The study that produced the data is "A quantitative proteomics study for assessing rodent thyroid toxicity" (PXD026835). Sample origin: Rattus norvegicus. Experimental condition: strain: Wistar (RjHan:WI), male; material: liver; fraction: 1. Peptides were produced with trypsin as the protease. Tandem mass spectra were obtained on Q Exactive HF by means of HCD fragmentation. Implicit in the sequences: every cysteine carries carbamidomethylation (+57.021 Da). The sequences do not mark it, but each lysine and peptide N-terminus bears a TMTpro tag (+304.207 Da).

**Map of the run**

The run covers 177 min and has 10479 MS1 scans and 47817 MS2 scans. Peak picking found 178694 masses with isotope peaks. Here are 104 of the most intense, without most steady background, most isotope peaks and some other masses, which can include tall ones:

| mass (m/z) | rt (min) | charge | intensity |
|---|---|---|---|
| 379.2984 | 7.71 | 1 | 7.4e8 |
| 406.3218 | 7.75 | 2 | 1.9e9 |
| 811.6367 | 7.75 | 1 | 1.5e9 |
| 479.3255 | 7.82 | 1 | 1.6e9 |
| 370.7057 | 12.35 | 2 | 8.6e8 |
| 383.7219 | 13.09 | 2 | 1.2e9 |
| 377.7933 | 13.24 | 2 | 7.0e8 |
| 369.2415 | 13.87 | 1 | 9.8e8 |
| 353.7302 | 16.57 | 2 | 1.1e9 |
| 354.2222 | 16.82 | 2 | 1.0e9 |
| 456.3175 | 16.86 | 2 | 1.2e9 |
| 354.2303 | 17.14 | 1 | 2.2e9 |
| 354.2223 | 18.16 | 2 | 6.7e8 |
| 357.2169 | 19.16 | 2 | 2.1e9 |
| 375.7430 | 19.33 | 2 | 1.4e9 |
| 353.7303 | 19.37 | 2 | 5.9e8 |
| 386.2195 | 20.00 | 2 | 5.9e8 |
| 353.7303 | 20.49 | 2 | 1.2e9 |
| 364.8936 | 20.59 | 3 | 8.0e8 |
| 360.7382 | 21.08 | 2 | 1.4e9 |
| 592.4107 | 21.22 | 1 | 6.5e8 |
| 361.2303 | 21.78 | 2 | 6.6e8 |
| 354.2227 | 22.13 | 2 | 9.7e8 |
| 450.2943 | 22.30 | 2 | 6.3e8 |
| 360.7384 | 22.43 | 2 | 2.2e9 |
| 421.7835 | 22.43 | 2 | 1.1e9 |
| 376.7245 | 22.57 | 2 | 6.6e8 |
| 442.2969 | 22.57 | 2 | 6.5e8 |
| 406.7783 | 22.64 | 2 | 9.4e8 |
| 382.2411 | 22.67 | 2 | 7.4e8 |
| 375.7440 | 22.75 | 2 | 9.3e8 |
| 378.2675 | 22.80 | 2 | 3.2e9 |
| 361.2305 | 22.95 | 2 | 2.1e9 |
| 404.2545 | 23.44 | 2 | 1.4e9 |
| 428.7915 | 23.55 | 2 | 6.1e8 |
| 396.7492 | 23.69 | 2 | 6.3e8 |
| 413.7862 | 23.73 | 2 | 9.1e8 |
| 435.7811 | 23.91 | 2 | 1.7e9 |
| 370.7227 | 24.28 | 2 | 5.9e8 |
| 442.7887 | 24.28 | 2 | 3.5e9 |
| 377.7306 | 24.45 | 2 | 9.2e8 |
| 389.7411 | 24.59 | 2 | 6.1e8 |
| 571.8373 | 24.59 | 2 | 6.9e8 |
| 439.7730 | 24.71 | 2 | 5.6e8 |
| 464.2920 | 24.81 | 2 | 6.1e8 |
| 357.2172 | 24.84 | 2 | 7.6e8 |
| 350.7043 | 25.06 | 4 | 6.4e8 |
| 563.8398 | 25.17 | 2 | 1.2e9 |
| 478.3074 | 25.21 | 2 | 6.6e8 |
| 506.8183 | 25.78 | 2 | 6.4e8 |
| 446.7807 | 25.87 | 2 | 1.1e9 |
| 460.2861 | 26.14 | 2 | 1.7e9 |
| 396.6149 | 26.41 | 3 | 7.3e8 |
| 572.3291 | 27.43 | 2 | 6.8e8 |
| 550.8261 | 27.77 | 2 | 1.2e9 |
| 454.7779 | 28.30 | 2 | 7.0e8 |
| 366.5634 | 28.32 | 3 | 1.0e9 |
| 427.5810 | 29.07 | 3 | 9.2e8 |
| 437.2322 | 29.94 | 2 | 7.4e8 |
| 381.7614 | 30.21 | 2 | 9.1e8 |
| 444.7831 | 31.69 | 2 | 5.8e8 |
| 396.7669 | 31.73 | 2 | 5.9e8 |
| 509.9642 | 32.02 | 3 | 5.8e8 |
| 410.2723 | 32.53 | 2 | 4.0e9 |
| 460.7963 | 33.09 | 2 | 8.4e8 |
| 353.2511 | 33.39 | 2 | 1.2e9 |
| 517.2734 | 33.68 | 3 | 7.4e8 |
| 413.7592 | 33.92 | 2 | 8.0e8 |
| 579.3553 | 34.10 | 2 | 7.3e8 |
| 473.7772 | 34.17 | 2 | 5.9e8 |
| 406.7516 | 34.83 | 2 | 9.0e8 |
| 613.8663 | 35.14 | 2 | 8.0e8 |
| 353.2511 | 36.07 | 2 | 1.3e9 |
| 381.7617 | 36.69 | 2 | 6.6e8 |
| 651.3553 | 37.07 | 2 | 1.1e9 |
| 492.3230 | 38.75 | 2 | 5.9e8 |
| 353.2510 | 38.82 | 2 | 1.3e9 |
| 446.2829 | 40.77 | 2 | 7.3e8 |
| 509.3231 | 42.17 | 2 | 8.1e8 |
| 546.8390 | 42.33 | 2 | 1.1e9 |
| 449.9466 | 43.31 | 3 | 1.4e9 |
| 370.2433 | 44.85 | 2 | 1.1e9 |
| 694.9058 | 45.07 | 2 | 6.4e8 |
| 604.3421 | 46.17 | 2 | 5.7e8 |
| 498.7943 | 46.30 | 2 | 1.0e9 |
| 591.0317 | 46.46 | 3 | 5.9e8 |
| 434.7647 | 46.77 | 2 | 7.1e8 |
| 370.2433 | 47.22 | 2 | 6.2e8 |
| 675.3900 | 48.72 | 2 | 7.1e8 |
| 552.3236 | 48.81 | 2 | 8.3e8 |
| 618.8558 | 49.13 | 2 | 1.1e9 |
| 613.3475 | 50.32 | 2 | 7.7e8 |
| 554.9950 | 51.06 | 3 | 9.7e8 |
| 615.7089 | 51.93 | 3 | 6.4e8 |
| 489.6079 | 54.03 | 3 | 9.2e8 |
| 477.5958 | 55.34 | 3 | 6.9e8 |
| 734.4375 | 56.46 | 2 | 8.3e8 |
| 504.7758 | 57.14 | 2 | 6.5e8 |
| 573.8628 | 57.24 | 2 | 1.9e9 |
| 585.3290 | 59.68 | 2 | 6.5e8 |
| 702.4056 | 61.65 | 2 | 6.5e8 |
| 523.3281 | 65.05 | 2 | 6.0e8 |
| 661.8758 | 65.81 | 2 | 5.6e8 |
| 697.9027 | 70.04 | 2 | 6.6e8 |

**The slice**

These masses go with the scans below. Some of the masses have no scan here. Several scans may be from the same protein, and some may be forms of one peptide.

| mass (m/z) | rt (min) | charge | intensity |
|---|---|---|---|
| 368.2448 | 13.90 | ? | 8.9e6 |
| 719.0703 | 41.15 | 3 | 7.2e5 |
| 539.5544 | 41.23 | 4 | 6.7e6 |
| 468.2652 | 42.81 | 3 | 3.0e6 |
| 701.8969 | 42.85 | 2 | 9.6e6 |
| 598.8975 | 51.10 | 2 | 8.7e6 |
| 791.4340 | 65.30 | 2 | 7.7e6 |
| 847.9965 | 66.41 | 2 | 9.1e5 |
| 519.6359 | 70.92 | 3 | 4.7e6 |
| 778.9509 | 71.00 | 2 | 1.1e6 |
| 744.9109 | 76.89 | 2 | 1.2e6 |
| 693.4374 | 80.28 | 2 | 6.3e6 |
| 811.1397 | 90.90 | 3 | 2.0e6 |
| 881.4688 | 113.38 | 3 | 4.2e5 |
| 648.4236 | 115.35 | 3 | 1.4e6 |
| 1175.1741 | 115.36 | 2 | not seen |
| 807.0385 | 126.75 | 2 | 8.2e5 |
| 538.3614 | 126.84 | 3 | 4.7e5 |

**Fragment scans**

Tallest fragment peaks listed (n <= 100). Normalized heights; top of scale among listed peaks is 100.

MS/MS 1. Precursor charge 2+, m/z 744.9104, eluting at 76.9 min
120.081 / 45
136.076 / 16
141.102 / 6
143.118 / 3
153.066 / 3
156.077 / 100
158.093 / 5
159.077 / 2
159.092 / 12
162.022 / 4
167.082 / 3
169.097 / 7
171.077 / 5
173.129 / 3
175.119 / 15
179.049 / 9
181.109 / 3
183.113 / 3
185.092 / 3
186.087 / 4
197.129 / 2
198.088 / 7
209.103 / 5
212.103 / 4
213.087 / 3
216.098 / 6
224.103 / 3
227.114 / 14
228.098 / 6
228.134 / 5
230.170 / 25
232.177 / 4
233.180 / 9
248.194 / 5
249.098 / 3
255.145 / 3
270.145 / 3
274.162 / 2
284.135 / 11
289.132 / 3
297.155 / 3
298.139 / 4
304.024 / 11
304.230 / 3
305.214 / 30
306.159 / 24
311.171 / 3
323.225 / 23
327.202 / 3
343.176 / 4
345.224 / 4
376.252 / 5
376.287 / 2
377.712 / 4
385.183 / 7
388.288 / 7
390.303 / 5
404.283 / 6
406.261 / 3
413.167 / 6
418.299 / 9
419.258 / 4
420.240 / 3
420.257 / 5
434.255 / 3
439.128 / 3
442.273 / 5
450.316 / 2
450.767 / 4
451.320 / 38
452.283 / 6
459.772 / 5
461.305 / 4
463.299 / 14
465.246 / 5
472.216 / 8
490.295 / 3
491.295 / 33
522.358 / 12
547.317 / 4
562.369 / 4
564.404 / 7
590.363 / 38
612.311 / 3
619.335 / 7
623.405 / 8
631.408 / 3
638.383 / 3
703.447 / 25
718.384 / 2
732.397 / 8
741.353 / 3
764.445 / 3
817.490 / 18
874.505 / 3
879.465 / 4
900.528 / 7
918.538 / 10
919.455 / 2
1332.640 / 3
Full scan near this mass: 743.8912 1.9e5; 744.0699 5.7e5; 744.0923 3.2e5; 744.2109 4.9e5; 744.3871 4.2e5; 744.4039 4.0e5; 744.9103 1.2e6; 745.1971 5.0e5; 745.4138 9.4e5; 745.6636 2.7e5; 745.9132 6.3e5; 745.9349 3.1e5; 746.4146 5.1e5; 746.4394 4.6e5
Candidate: WVLNTVSTGAH [0.99]
From: Glucokinase regulatory protein (Gckr, Q07071)
Assignments: y1 at 156.077 | imm. W at 159.092 | y2-H2O at 209.103 | y2 at 227.114 | y3 at 284.135 | tag ion at 305.214 | int(VLN) at 327.202 | y4 at 385.183 | a1 at 463.299 | y5 at 472.216 | b1 at 491.295 | a2 at 562.369 | b2 at 590.363 | b3 at 703.447 | b4 at 817.490 | b5-H2O at 900.528 | b5 at 918.538

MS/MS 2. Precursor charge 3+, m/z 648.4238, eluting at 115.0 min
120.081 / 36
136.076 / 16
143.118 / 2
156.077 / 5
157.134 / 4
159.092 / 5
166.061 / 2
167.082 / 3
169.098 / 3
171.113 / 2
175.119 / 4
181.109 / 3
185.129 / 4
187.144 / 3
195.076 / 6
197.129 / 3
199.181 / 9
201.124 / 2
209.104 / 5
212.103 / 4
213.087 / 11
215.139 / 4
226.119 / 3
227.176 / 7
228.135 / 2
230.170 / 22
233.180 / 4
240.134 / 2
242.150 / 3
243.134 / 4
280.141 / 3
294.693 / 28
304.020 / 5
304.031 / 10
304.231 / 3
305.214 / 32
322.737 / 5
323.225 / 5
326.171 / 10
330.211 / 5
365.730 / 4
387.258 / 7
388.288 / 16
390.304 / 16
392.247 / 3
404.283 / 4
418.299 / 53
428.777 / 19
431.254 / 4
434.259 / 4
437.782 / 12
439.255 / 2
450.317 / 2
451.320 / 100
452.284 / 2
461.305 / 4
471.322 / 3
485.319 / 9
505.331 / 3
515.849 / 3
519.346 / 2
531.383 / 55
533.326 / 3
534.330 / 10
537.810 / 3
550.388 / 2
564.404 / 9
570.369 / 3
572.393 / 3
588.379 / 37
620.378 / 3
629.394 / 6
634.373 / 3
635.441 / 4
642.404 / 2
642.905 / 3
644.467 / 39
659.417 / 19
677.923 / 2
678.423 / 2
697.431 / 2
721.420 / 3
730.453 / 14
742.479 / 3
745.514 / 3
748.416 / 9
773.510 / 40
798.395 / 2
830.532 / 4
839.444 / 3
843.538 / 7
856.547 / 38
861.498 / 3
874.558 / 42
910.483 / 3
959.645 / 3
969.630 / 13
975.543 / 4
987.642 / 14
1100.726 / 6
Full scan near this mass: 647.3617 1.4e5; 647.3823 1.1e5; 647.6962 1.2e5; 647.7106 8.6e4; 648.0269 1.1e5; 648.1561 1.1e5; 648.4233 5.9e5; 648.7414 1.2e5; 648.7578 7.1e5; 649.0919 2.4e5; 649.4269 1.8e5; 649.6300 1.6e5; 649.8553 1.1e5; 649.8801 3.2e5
Candidate: ILLETLLLAAHK [0.99]
From: Glucokinase regulatory protein (Gckr, Q07071)
Assignments: int(LA-CO) at 157.134 | int(AH-CO) at 181.109 | int(LA) at 185.129 | int(TL-CO) at 187.144 | int(TL-H2O) at 197.129 | int(LL-CO) at 199.181 | int(AH) at 209.104 | int(TL) at 215.139 | int(LL) at 227.176 | int(LE) at 243.134 | int(AAH) at 280.141 | y2^2+ at 294.693 | tag ion at 305.214 | y3^2+ at 330.211 | y4^2+ at 365.730 | a1 at 390.304 | b1 at 418.299 | y1 at 451.320 | b2 at 531.383 | y2-H2O at 570.369 | y2 at 588.379 | b3 at 644.467 | y3 at 659.417 | y4 at 730.453 | a4 at 745.514 | b4 at 773.510 | y5 at 843.538 | b5-H2O at 856.547 | b5 at 874.558 | a6 at 959.645 | b6-H2O at 969.630 | b6 at 987.642 | b7 at 1100.726

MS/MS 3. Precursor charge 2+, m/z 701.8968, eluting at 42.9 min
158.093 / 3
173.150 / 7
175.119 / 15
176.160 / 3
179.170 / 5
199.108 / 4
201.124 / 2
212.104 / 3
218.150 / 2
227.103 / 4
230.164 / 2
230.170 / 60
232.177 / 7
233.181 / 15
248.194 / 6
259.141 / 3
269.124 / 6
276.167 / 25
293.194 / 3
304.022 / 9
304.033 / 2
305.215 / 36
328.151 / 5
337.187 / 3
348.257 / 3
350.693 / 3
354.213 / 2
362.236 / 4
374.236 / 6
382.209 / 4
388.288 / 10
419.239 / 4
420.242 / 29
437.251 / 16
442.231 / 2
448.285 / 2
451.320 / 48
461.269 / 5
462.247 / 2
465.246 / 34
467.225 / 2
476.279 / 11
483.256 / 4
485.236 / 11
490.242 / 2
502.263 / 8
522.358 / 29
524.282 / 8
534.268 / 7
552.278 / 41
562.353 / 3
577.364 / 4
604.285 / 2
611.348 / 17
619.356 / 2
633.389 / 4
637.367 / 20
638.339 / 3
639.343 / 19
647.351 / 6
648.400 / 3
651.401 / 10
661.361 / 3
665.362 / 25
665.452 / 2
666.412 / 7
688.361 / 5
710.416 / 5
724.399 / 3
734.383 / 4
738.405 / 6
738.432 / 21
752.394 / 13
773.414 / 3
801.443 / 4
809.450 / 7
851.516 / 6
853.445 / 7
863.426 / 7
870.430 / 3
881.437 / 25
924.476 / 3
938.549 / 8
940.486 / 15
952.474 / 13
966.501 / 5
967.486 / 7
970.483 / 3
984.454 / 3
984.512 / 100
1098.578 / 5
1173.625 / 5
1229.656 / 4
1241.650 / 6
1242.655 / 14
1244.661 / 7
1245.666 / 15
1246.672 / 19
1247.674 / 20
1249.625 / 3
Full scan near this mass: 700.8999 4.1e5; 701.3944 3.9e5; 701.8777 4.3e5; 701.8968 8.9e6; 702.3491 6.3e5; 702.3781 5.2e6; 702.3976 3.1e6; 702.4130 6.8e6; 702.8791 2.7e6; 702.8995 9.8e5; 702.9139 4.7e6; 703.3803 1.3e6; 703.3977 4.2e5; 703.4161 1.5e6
Candidate: CSISEAK [0.99]
From: Glucokinase regulatory protein (Gckr, Q07071)
Assignments: tag ion at 305.215 | a1 at 437.251 | y1 at 451.320 | y6-NH3^2+ at 461.269 | b1 at 465.246 | y2 at 522.358 | a2 at 524.282 | b2-H2O at 534.268 | b2 at 552.278 | y3-H2O at 633.389 | a3 at 637.367 | b3-H2O at 647.351 | y3 at 651.401 | b3 at 665.362 | a4 at 724.399 | b4-H2O at 734.383 | y4 at 738.432 | b4 at 752.394 | y5 at 851.516 | a5 at 853.445 | b5-H2O at 863.426 | b5 at 881.437 | a6 at 924.476 | y6 at 938.549 | b6 at 952.474

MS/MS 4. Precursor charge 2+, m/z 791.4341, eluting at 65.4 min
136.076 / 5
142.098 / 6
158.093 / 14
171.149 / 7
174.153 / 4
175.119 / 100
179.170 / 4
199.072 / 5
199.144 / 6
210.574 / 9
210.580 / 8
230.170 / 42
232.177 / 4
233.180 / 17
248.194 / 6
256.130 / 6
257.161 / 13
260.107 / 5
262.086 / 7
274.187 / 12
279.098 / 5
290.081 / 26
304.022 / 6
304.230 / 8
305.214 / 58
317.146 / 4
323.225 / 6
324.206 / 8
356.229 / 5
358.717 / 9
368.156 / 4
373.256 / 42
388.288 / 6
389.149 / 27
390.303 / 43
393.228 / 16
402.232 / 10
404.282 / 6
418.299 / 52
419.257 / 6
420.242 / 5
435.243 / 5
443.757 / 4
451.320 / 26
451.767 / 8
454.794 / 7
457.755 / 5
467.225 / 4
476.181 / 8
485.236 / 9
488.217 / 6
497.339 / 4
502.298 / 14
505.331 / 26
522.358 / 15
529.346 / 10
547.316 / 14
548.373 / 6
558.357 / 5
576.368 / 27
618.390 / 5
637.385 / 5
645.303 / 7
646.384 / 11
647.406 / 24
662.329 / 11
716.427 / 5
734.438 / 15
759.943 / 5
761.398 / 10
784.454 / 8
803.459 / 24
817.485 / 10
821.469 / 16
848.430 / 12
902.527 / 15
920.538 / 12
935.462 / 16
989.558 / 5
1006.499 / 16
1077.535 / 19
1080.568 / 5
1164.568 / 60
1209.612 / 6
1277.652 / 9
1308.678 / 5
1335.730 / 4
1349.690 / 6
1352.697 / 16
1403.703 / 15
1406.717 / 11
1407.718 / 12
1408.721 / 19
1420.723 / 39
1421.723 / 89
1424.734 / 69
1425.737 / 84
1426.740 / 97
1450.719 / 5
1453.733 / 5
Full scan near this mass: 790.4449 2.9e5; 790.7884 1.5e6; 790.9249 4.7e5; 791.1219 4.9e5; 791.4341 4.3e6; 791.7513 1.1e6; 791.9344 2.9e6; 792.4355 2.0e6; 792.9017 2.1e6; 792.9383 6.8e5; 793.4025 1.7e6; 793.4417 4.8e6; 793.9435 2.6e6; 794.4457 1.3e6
Candidate: LSAASSVCEVVR [0.99]
From: Glucokinase regulatory protein (Gckr, Q07071)
Assignments: y1-NH3 at 158.093 | y1 at 175.119 | y2-NH3 at 257.161 | y2 at 274.187 | tag ion at 305.214 | int(SAAS) at 317.146 | y3-NH3 at 356.229 | y3 at 373.256 | int(VCE) at 389.149 | a1 at 390.303 | b1 at 418.299 | int(SVCE) at 476.181 | int(VCEV) at 488.217 | y4 at 502.298 | b2 at 505.331 | a3 at 548.373 | b3-H2O at 558.357 | b3 at 576.368 | y5-NH3 at 645.303 | b4 at 647.406 | y5 at 662.329 | b5-H2O at 716.427 | b5 at 734.438 | y6 at 761.398 | b6-H2O at 803.459 | b6 at 821.469 | y7 at 848.430 | b7-H2O at 902.527 | b7 at 920.538 | y8 at 935.462 | y9 at 1006.499 | y10 at 1077.535 | b8 at 1080.568 | y11 at 1164.568 | b9 at 1209.612 | b10 at 1308.678

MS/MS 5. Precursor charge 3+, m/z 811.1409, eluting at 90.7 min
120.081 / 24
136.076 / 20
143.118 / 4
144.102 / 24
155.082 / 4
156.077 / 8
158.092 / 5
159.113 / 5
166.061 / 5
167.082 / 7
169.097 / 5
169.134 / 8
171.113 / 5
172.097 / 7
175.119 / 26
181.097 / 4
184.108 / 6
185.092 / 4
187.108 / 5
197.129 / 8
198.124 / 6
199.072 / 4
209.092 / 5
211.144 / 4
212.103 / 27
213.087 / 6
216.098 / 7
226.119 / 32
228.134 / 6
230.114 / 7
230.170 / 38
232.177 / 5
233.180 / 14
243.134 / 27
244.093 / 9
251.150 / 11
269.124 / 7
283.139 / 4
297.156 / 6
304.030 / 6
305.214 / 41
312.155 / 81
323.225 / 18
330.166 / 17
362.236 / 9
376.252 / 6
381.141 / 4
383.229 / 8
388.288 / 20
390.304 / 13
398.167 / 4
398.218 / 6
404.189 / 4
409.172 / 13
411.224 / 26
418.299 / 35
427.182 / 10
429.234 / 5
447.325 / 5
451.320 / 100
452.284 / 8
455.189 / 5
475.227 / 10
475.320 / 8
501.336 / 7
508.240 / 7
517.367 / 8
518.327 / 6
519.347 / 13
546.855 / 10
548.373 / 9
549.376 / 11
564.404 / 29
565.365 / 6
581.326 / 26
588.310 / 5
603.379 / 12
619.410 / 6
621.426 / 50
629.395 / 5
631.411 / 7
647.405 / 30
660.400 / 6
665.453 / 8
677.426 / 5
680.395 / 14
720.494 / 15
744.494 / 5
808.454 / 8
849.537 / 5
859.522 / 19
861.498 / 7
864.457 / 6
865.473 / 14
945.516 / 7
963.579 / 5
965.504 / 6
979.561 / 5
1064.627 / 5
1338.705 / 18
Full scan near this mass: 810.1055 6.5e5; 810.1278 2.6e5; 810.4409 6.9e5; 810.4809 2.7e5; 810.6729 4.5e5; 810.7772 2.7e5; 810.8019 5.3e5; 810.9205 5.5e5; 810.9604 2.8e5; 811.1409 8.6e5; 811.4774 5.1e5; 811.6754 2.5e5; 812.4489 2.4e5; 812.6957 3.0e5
Candidate: GLGQKPLYTYLIAGGDR with an M+1 precursor [0.90]
From: Glucokinase regulatory protein (Gckr, Q07071)
Assignments: imm. Y at 136.076 | y1-NH3 at 158.092 | y1 at 175.119 | tag ion at 305.214 | b1 at 362.236 | y4 at 404.189 | a2 at 447.325 | y5 at 475.227 | b2 at 475.320 | b5^2+ at 546.855 | y6 at 588.310 | b4 at 660.400 | y8 at 864.457 | y9 at 965.504 | y12 at 1338.705

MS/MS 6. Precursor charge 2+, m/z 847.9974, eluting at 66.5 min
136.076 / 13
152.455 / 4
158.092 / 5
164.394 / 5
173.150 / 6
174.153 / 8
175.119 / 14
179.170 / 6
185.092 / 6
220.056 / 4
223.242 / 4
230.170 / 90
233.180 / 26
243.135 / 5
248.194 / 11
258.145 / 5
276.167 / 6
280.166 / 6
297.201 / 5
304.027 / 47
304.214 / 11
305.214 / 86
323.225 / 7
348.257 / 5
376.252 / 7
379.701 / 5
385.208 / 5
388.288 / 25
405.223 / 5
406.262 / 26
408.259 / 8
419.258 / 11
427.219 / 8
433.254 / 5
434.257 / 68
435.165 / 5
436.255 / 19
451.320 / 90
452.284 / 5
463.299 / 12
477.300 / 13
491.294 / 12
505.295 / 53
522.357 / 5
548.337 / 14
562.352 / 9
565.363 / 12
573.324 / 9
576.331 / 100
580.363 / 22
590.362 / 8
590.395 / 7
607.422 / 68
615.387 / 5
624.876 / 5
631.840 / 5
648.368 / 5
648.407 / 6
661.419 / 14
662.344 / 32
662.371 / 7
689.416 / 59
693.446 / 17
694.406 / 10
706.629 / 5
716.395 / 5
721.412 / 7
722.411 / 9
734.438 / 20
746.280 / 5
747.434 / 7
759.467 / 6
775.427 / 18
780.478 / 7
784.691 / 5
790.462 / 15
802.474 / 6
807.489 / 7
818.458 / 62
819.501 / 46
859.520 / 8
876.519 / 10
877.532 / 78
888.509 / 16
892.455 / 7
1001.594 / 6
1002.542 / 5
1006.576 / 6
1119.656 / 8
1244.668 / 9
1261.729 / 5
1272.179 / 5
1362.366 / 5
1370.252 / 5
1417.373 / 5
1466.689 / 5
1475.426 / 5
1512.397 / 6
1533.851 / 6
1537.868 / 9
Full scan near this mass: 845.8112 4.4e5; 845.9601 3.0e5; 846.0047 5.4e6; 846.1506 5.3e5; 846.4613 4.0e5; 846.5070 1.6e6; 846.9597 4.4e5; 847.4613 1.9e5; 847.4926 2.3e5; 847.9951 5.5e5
Candidate: EAALEPSLEK [0.99]
From: Growth hormone-inducible transmembrane protein (Ghitm, Q5XIA8)
Assignments: int(PS) at 185.092 | int(LE) at 243.135 | tag ion at 305.214 | int(AALE) at 385.208 | a1 at 406.262 | int(LEPS) at 427.219 | b1 at 434.257 | y1 at 451.320 | a2 at 477.300 | b2 at 505.295 | a3 at 548.337 | y2-H2O at 562.352 | b3 at 576.331 | y2 at 580.363 | a4 at 661.419 | b4 at 689.416 | y3 at 693.446 | y4 at 780.478 | a5 at 790.462 | b5 at 818.458 | y5-H2O at 859.520 | y5 at 877.532 | b7 at 1002.542 | y6 at 1006.576 | y7 at 1119.656 | b9 at 1244.668 | y9 at 1261.729

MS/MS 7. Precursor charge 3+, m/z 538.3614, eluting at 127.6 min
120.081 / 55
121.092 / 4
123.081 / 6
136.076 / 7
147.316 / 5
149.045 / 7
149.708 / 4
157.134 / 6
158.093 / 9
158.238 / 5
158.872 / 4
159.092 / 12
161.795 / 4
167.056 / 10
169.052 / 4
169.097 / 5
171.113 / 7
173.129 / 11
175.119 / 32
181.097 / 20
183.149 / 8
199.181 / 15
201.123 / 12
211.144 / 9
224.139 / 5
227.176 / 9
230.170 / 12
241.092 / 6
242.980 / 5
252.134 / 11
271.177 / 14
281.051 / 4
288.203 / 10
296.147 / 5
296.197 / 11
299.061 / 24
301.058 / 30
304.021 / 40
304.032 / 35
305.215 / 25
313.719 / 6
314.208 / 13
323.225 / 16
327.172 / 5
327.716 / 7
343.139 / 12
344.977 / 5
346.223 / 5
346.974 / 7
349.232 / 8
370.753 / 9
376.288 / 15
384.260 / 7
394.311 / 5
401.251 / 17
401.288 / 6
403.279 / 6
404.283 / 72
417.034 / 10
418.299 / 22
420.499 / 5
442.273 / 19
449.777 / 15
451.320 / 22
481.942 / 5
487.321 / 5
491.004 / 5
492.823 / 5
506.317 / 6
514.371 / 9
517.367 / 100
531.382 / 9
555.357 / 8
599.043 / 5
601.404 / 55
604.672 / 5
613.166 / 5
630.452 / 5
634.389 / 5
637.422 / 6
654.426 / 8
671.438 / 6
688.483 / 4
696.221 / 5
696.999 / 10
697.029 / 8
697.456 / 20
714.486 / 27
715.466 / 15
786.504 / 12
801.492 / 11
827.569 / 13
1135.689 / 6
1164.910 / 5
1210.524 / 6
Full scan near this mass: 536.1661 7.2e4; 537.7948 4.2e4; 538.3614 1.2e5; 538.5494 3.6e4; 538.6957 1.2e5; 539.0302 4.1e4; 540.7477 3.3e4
Candidate: VIPTALLSLLLR [0.99]
From: Glucokinase regulatory protein (Gckr, Q07071)
Assignments: y1-NH3 at 158.093 | y1 at 175.119 | y2-NH3 at 271.177 | y2 at 288.203 | int(LLS-H2O) at 296.197 | tag ion at 305.215 | int(LLS) at 314.208 | y6-NH3^2+ at 349.232 | a1 at 376.288 | y3-NH3 at 384.260 | y3 at 401.288 | b1 at 404.283 | y4 at 514.371 | b2 at 517.367 | y5 at 601.404 | b4-H2O at 697.456 | y6 at 714.486 | b4 at 715.466 | b5 at 786.504 | y7 at 827.569

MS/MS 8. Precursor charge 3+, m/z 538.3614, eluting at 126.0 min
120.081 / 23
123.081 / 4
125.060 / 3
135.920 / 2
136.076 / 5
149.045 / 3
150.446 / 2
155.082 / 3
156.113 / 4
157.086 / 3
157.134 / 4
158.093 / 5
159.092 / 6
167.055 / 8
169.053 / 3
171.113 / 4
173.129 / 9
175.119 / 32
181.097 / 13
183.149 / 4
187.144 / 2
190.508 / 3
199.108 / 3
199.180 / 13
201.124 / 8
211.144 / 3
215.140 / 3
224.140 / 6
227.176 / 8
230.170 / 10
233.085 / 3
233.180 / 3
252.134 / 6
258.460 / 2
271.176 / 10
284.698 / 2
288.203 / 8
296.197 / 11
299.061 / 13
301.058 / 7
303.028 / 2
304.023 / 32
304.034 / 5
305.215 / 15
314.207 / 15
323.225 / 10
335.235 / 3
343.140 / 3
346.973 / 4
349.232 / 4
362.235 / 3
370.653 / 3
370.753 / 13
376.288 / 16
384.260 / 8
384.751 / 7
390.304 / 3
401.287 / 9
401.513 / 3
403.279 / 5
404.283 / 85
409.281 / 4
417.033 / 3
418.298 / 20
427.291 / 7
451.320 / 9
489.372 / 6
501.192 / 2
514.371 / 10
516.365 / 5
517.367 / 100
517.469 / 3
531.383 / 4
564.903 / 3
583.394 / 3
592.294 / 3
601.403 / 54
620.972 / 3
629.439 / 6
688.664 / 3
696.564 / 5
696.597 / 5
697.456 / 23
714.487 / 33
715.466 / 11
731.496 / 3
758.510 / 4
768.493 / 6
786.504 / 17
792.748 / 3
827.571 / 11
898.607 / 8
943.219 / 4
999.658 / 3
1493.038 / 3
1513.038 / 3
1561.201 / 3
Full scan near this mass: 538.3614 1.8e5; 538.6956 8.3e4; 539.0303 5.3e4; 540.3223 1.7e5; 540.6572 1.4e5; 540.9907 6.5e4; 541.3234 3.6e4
Same precursor as scan 7, but 2 min earlier. Recurring here: that scan's b5, y1, y2, y3, y4, y5, y6 and y7.
Candidate: VIPTALLSLLLR [0.99]
From: Glucokinase regulatory protein (Gckr, Q07071)
Assignments: y1-NH3 at 158.093 | int(PT-CO) at 171.113 | int(LS-CO) at 173.129 | y1 at 175.119 | int(PT-H2O) at 181.097 | int(IP-CO) at 183.149 | int(PT) at 199.108 | int(LL-CO) at 199.180 | int(LS) at 201.124 | int(IP) at 211.144 | int(LL) at 227.176 | y2-NH3 at 271.176 | y2 at 288.203 | int(LLS-H2O) at 296.197 | tag ion at 305.215 | int(LLS) at 314.207 | y6-NH3^2+ at 349.232 | a1 at 376.288 | y3-NH3 at 384.260 | y3 at 401.287 | b1 at 404.283 | int(LLSL) at 427.291 | a2 at 489.372 | y4 at 514.371 | b2 at 517.367 | y5-H2O at 583.394 | y5 at 601.403 | b4-H2O at 697.456 | y6 at 714.487 | b4 at 715.466 | a5 at 758.510 | b5-H2O at 768.493 | b5 at 786.504 | y7 at 827.571 | y8 at 898.607 | y9 at 999.658

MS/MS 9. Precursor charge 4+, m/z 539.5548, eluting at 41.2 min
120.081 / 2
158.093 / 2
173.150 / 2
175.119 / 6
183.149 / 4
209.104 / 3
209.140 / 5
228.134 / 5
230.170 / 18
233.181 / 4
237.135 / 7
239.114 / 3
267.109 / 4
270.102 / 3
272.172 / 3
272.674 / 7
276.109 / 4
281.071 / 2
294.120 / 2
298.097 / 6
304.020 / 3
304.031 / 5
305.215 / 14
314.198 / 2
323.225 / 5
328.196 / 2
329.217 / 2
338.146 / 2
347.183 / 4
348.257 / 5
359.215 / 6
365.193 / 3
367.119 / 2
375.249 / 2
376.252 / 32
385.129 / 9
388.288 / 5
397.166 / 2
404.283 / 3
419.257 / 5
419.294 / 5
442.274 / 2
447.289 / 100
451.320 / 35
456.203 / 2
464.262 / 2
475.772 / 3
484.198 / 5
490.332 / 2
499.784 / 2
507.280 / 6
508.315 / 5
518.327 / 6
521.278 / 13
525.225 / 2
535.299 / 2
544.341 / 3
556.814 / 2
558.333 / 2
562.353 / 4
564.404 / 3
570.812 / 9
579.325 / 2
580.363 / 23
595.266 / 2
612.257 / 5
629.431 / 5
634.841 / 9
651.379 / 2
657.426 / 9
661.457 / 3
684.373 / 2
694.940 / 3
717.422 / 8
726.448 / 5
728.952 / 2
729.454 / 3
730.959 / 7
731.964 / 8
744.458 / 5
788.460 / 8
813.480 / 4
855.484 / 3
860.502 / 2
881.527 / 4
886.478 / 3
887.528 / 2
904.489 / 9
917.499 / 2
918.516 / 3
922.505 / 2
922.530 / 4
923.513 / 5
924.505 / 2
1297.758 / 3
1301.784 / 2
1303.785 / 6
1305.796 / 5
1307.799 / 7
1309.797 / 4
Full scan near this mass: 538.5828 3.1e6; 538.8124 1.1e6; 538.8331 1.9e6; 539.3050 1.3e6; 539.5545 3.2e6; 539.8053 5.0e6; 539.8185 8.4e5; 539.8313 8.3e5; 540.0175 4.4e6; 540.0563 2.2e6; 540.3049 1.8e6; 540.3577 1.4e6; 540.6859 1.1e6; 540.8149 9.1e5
Candidate: AAPISCHVQVAHEK [0.99]
From: Glucokinase regulatory protein (Gckr, Q07071)
Assignments: int(AH) at 209.104 | int(HV-CO) at 209.140 | int(VQ) at 228.134 | int(HV) at 237.135 | int(HE-CO) at 239.114 | int(HE) at 267.109 | int(CH-CO) at 270.102 | int(CH) at 298.097 | tag ion at 305.215 | int(AHE) at 338.146 | a1 at 348.257 | y3^2+ at 359.215 | int(HVQ) at 365.193 | int(SCH-H2O) at 367.119 | b1 at 376.252 | int(SCH) at 385.129 | int(CHV) at 397.166 | a2 at 419.294 | b2 at 447.289 | y1 at 451.320 | int(HVQV) at 464.262 | int(SCHV) at 484.198 | y6-NH3^2+ at 499.784 | b7^2+ at 521.278 | int(CHVQ) at 525.225 | prec-NH3^4+ at 535.299 | b3 at 544.341 | y2-H2O at 562.353 | b8^2+ at 570.812 | y2 at 580.363 | int(PISCH) at 595.266 | a4 at 629.431 | b9^2+ at 634.841 | b4 at 657.426 | b10^2+ at 684.373 | y3 at 717.422 | b5-H2O at 726.448 | b5 at 744.458 | y4 at 788.460 | b6-H2O at 886.478 | y5 at 887.528 | b6 at 904.489

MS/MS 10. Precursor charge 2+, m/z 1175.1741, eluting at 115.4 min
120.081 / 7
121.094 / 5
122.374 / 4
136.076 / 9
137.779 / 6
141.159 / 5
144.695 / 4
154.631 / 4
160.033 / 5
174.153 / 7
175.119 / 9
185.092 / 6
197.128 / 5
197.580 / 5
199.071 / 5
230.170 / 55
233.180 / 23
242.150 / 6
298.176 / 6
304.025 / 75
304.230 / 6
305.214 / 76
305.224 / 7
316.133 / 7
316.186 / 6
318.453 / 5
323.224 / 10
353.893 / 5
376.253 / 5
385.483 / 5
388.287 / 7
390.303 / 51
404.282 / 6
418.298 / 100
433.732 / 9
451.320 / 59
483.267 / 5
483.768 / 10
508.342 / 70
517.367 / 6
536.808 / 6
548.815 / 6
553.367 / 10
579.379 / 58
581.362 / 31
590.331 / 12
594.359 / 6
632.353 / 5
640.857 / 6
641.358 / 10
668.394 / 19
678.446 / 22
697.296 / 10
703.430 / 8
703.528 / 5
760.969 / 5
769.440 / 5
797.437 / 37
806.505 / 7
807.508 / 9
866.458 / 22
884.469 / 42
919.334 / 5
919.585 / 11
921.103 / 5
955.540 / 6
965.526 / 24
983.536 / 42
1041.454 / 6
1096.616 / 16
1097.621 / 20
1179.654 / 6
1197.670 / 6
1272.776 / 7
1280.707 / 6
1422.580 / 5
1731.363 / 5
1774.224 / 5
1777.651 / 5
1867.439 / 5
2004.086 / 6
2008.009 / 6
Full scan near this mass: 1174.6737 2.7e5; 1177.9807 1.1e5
Candidate: LYSESVLTTMLQVAGK with an M+1 precursor [0.99]
From: Glucokinase regulatory protein (Gckr, Q07071)
Assignments: imm. Y at 136.076 | int(LQ) at 242.150 | int(LTT-H2O) at 298.176 | tag ion at 305.214 | int(LTT) at 316.186 | a1 at 390.303 | b1 at 418.298 | y1 at 451.320 | y2 at 508.342 | a2 at 553.367 | y3 at 579.379 | b2 at 581.362 | b3 at 668.394 | y4 at 678.446 | a4 at 769.440 | b4 at 797.437 | y5 at 806.505 | y5 isotope at 807.508 | b5-H2O at 866.458 | b5 at 884.469 | y6 at 919.585 | a6 at 955.540 | b6-H2O at 965.526 | b6 at 983.536 | b7 at 1096.616 | b7 isotope at 1097.621 | b8-H2O at 1179.654 | b8 at 1197.670 | b9-H2O at 1280.707

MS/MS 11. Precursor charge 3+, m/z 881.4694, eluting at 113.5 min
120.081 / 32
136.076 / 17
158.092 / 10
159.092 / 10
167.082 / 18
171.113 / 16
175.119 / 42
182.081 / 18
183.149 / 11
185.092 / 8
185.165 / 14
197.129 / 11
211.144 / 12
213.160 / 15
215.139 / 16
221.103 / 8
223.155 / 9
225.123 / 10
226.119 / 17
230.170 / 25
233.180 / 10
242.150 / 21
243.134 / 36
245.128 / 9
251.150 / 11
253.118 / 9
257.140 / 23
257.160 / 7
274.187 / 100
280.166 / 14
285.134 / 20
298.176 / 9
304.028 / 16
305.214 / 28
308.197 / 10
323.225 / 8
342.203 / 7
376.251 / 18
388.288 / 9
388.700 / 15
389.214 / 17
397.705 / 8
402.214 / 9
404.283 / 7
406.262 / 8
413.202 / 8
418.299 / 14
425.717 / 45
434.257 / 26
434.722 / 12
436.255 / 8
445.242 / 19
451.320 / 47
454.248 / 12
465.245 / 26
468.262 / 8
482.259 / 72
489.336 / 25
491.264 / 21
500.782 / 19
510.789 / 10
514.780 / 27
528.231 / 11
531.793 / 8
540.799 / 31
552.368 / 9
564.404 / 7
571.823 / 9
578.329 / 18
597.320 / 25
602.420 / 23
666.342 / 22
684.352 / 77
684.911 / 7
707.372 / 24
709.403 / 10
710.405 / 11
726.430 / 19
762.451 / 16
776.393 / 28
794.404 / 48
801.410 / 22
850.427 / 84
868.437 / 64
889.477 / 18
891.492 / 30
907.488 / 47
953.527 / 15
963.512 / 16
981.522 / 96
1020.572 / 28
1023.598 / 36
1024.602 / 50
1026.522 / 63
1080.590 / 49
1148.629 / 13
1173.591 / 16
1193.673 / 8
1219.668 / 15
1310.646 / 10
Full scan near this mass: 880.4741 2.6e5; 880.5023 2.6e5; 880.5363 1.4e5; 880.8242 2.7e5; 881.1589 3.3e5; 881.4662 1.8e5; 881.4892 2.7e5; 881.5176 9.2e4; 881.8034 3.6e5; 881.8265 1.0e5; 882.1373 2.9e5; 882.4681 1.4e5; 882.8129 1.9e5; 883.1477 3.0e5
Candidate: CIESLLQAIHFPQPLSDDVR [0.99]
From: Glucokinase regulatory protein (Gckr, Q07071)
Assignments: imm. F at 120.081 | y1-NH3 at 158.092 | y1 at 175.119 | y2-NH3 at 257.160 | y2 at 274.187 | int(PLS-H2O) at 280.166 | int(PLS) at 298.176 | tag ion at 305.214 | y3 at 389.214 | int(PLSD) at 413.202 | int(PQPL) at 436.255 | b1 at 465.245 | int(PLSDD) at 528.231 | b2 at 578.329 | b3 at 707.372 | b4-H2O at 776.393 | b4 at 794.404 | y7 at 801.410 | b5-H2O at 889.477 | b5 at 907.488 | b6 at 1020.572 | y9 at 1026.522 | b7 at 1148.629 | y10 at 1173.591 | b8 at 1219.668 | y11 at 1310.646
Further peaks fit a co-eluting peptide: ALLCEHLFTLDPTVPPLPFR, charge 3, m/z 880.82; its peaks: b2 at 489.336 | b3 at 602.420 | y6 at 726.430 | b4 at 762.451 | b5 at 891.492 | y9 at 1023.598

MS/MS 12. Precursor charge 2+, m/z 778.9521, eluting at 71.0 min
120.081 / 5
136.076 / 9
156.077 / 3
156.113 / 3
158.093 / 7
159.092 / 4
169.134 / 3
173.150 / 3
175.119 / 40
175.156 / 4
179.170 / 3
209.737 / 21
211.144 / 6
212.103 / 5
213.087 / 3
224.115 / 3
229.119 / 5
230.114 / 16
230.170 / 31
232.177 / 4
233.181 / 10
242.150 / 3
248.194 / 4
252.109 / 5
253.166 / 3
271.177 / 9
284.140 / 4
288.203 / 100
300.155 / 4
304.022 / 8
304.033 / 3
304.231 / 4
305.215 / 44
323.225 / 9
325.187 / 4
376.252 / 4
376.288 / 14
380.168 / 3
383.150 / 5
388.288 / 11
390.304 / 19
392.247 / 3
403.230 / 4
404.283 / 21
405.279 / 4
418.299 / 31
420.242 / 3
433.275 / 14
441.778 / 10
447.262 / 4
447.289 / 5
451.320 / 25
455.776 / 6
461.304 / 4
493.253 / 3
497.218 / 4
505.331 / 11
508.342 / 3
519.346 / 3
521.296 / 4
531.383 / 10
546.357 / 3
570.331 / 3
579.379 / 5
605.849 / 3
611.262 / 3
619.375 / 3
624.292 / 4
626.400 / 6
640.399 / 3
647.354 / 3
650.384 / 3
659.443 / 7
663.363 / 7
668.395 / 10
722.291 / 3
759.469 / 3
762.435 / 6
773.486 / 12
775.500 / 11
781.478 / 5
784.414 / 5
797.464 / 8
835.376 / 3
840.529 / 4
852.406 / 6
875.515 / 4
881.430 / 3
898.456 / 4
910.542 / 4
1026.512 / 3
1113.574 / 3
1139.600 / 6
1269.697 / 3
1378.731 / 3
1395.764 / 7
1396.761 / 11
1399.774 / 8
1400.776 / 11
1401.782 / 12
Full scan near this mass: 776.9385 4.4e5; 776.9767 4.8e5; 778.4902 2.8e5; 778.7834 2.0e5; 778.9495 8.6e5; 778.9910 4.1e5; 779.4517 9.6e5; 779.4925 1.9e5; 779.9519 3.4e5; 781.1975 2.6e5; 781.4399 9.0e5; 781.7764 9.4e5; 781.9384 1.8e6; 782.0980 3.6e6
Candidate: ILQNHMLDLR [0.99]
From: Glucokinase regulatory protein (Gckr, Q07071)
Assignments: y1-NH3 at 158.093 | y1 at 175.119 | y2-NH3 at 271.177 | y2 at 288.203 | tag ion at 305.215 | int(QNH) at 380.168 | int(NHM) at 383.150 | a1 at 390.304 | y3 at 403.230 | b1 at 418.299 | b5-NH3^2+ at 447.262 | b5^2+ at 455.776 | int(LQNH) at 493.253 | int(HMLD) at 497.218 | b6^2+ at 521.296 | b2 at 531.383 | y5 at 647.354 | b3 at 659.443 | b4 at 773.486 | y6 at 784.414 | y7-NH3 at 881.430 | y7 at 898.456 | b5 at 910.542 | y8 at 1026.512 | y9 at 1139.600 | b8 at 1269.697

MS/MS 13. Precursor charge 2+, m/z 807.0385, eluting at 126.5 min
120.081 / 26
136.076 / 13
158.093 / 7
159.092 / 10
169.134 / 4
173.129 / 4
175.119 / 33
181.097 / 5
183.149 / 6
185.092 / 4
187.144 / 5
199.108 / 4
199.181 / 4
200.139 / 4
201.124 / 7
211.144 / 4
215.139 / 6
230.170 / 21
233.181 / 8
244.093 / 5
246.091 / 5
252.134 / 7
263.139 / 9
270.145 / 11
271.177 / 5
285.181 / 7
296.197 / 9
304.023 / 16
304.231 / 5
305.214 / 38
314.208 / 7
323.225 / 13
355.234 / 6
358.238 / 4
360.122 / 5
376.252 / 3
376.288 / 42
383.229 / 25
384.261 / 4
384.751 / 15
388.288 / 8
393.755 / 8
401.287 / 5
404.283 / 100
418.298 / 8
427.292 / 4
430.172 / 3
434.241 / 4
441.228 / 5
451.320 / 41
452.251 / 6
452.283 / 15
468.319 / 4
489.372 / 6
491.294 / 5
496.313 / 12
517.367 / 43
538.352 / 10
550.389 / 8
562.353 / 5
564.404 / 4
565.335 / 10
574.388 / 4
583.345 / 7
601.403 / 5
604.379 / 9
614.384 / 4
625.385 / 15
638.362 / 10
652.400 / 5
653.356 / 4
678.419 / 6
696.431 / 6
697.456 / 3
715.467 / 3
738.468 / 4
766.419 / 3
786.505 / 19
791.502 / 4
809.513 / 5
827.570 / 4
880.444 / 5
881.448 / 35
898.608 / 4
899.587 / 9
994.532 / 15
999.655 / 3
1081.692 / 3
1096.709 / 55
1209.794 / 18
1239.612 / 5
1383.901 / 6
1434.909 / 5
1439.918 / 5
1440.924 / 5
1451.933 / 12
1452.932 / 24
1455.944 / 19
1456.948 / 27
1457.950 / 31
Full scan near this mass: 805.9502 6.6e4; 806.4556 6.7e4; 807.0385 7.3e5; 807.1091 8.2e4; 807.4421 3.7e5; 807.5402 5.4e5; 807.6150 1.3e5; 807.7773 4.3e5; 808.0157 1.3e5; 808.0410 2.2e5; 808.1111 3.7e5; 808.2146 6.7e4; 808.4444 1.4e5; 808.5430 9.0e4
The same neutral mass as scan 7, in a different charge state. The peaks in common include that scan's b1, b2, b4, b5, y1, y3, y5 and y7.
Candidate: VIPTALLSLLLR [0.99]
From: Glucokinase regulatory protein (Gckr, Q07071)
Assignments: y1-NH3 at 158.093 | y1 at 175.119 | int(PTA-H2O) at 252.134 | int(PTA) at 270.145 | y2-NH3 at 271.177 | int(LLS-H2O) at 296.197 | tag ion at 305.214 | int(LLS) at 314.208 | a1 at 376.288 | int(IPTA) at 383.229 | y3-NH3 at 384.261 | y3 at 401.287 | b1 at 404.283 | int(LLSL) at 427.292 | a2 at 489.372 | int(PTALL) at 496.313 | b2 at 517.367 | int(PTALLS) at 583.345 | y5 at 601.403 | b4-H2O at 697.456 | b4 at 715.467 | b5 at 786.505 | y7 at 827.570 | y8 at 898.608 | b6 at 899.587 | y9 at 999.655 | b8-H2O at 1081.692 | y10 at 1096.709 | y11 at 1209.794
Further peaks fit a co-eluting peptide: FWQDLMNIAGTTLSSK, charge 3, m/z 807.44; its peaks: y1 at 451.320 | y2 at 538.352 | y3 at 625.385 | b2 at 638.362 | y4 at 738.468 | b3 at 766.419 | b4 at 881.448 | b5 at 994.532 | b7 at 1239.612

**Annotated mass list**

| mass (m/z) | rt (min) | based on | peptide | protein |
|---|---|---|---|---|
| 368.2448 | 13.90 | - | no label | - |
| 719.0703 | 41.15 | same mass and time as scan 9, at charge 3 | AAPISCHVQVAHEK | Gckr |
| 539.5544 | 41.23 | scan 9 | AAPISCHVQVAHEK | Gckr |
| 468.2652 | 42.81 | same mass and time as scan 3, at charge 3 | CSISEAK | Gckr |
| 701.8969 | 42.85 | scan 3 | CSISEAK | Gckr |
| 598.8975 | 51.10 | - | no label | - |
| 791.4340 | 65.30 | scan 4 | LSAASSVCEVVR | Gckr |
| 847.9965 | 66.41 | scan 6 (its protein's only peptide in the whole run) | EAALEPSLEK | Ghitm (rests on one peptide) |
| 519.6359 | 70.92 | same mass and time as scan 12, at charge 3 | ILQNHMLDLR | Gckr |
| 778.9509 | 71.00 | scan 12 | ILQNHMLDLR | Gckr |
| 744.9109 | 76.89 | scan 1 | WVLNTVSTGAH | Gckr |
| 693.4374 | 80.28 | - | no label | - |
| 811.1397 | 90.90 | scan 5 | GLGQKPLYTYLIAGGDR with an M+1 precursor | Gckr |
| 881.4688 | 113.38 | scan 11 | CIESLLQAIHFPQPLSDDVR | Gckr |
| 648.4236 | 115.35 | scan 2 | ILLETLLLAAHK | Gckr |
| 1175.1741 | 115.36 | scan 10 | LYSESVLTTMLQVAGK with an M+1 precursor | Gckr |
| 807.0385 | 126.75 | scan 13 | VIPTALLSLLLR | Gckr |
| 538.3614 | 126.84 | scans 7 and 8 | VIPTALLSLLLR | Gckr |

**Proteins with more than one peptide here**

- Scans 1, 2, 3, 4, 5, 7, 8, 9, 10, 11, 12 and 13: 10 peptides of Glucokinase regulatory protein (Gckr, Q07071). These scans cover residues 74-89, 127-143, 268-279, 484-494, 500-509, 534-567, 570-588 and 591-602 of its 627 residues.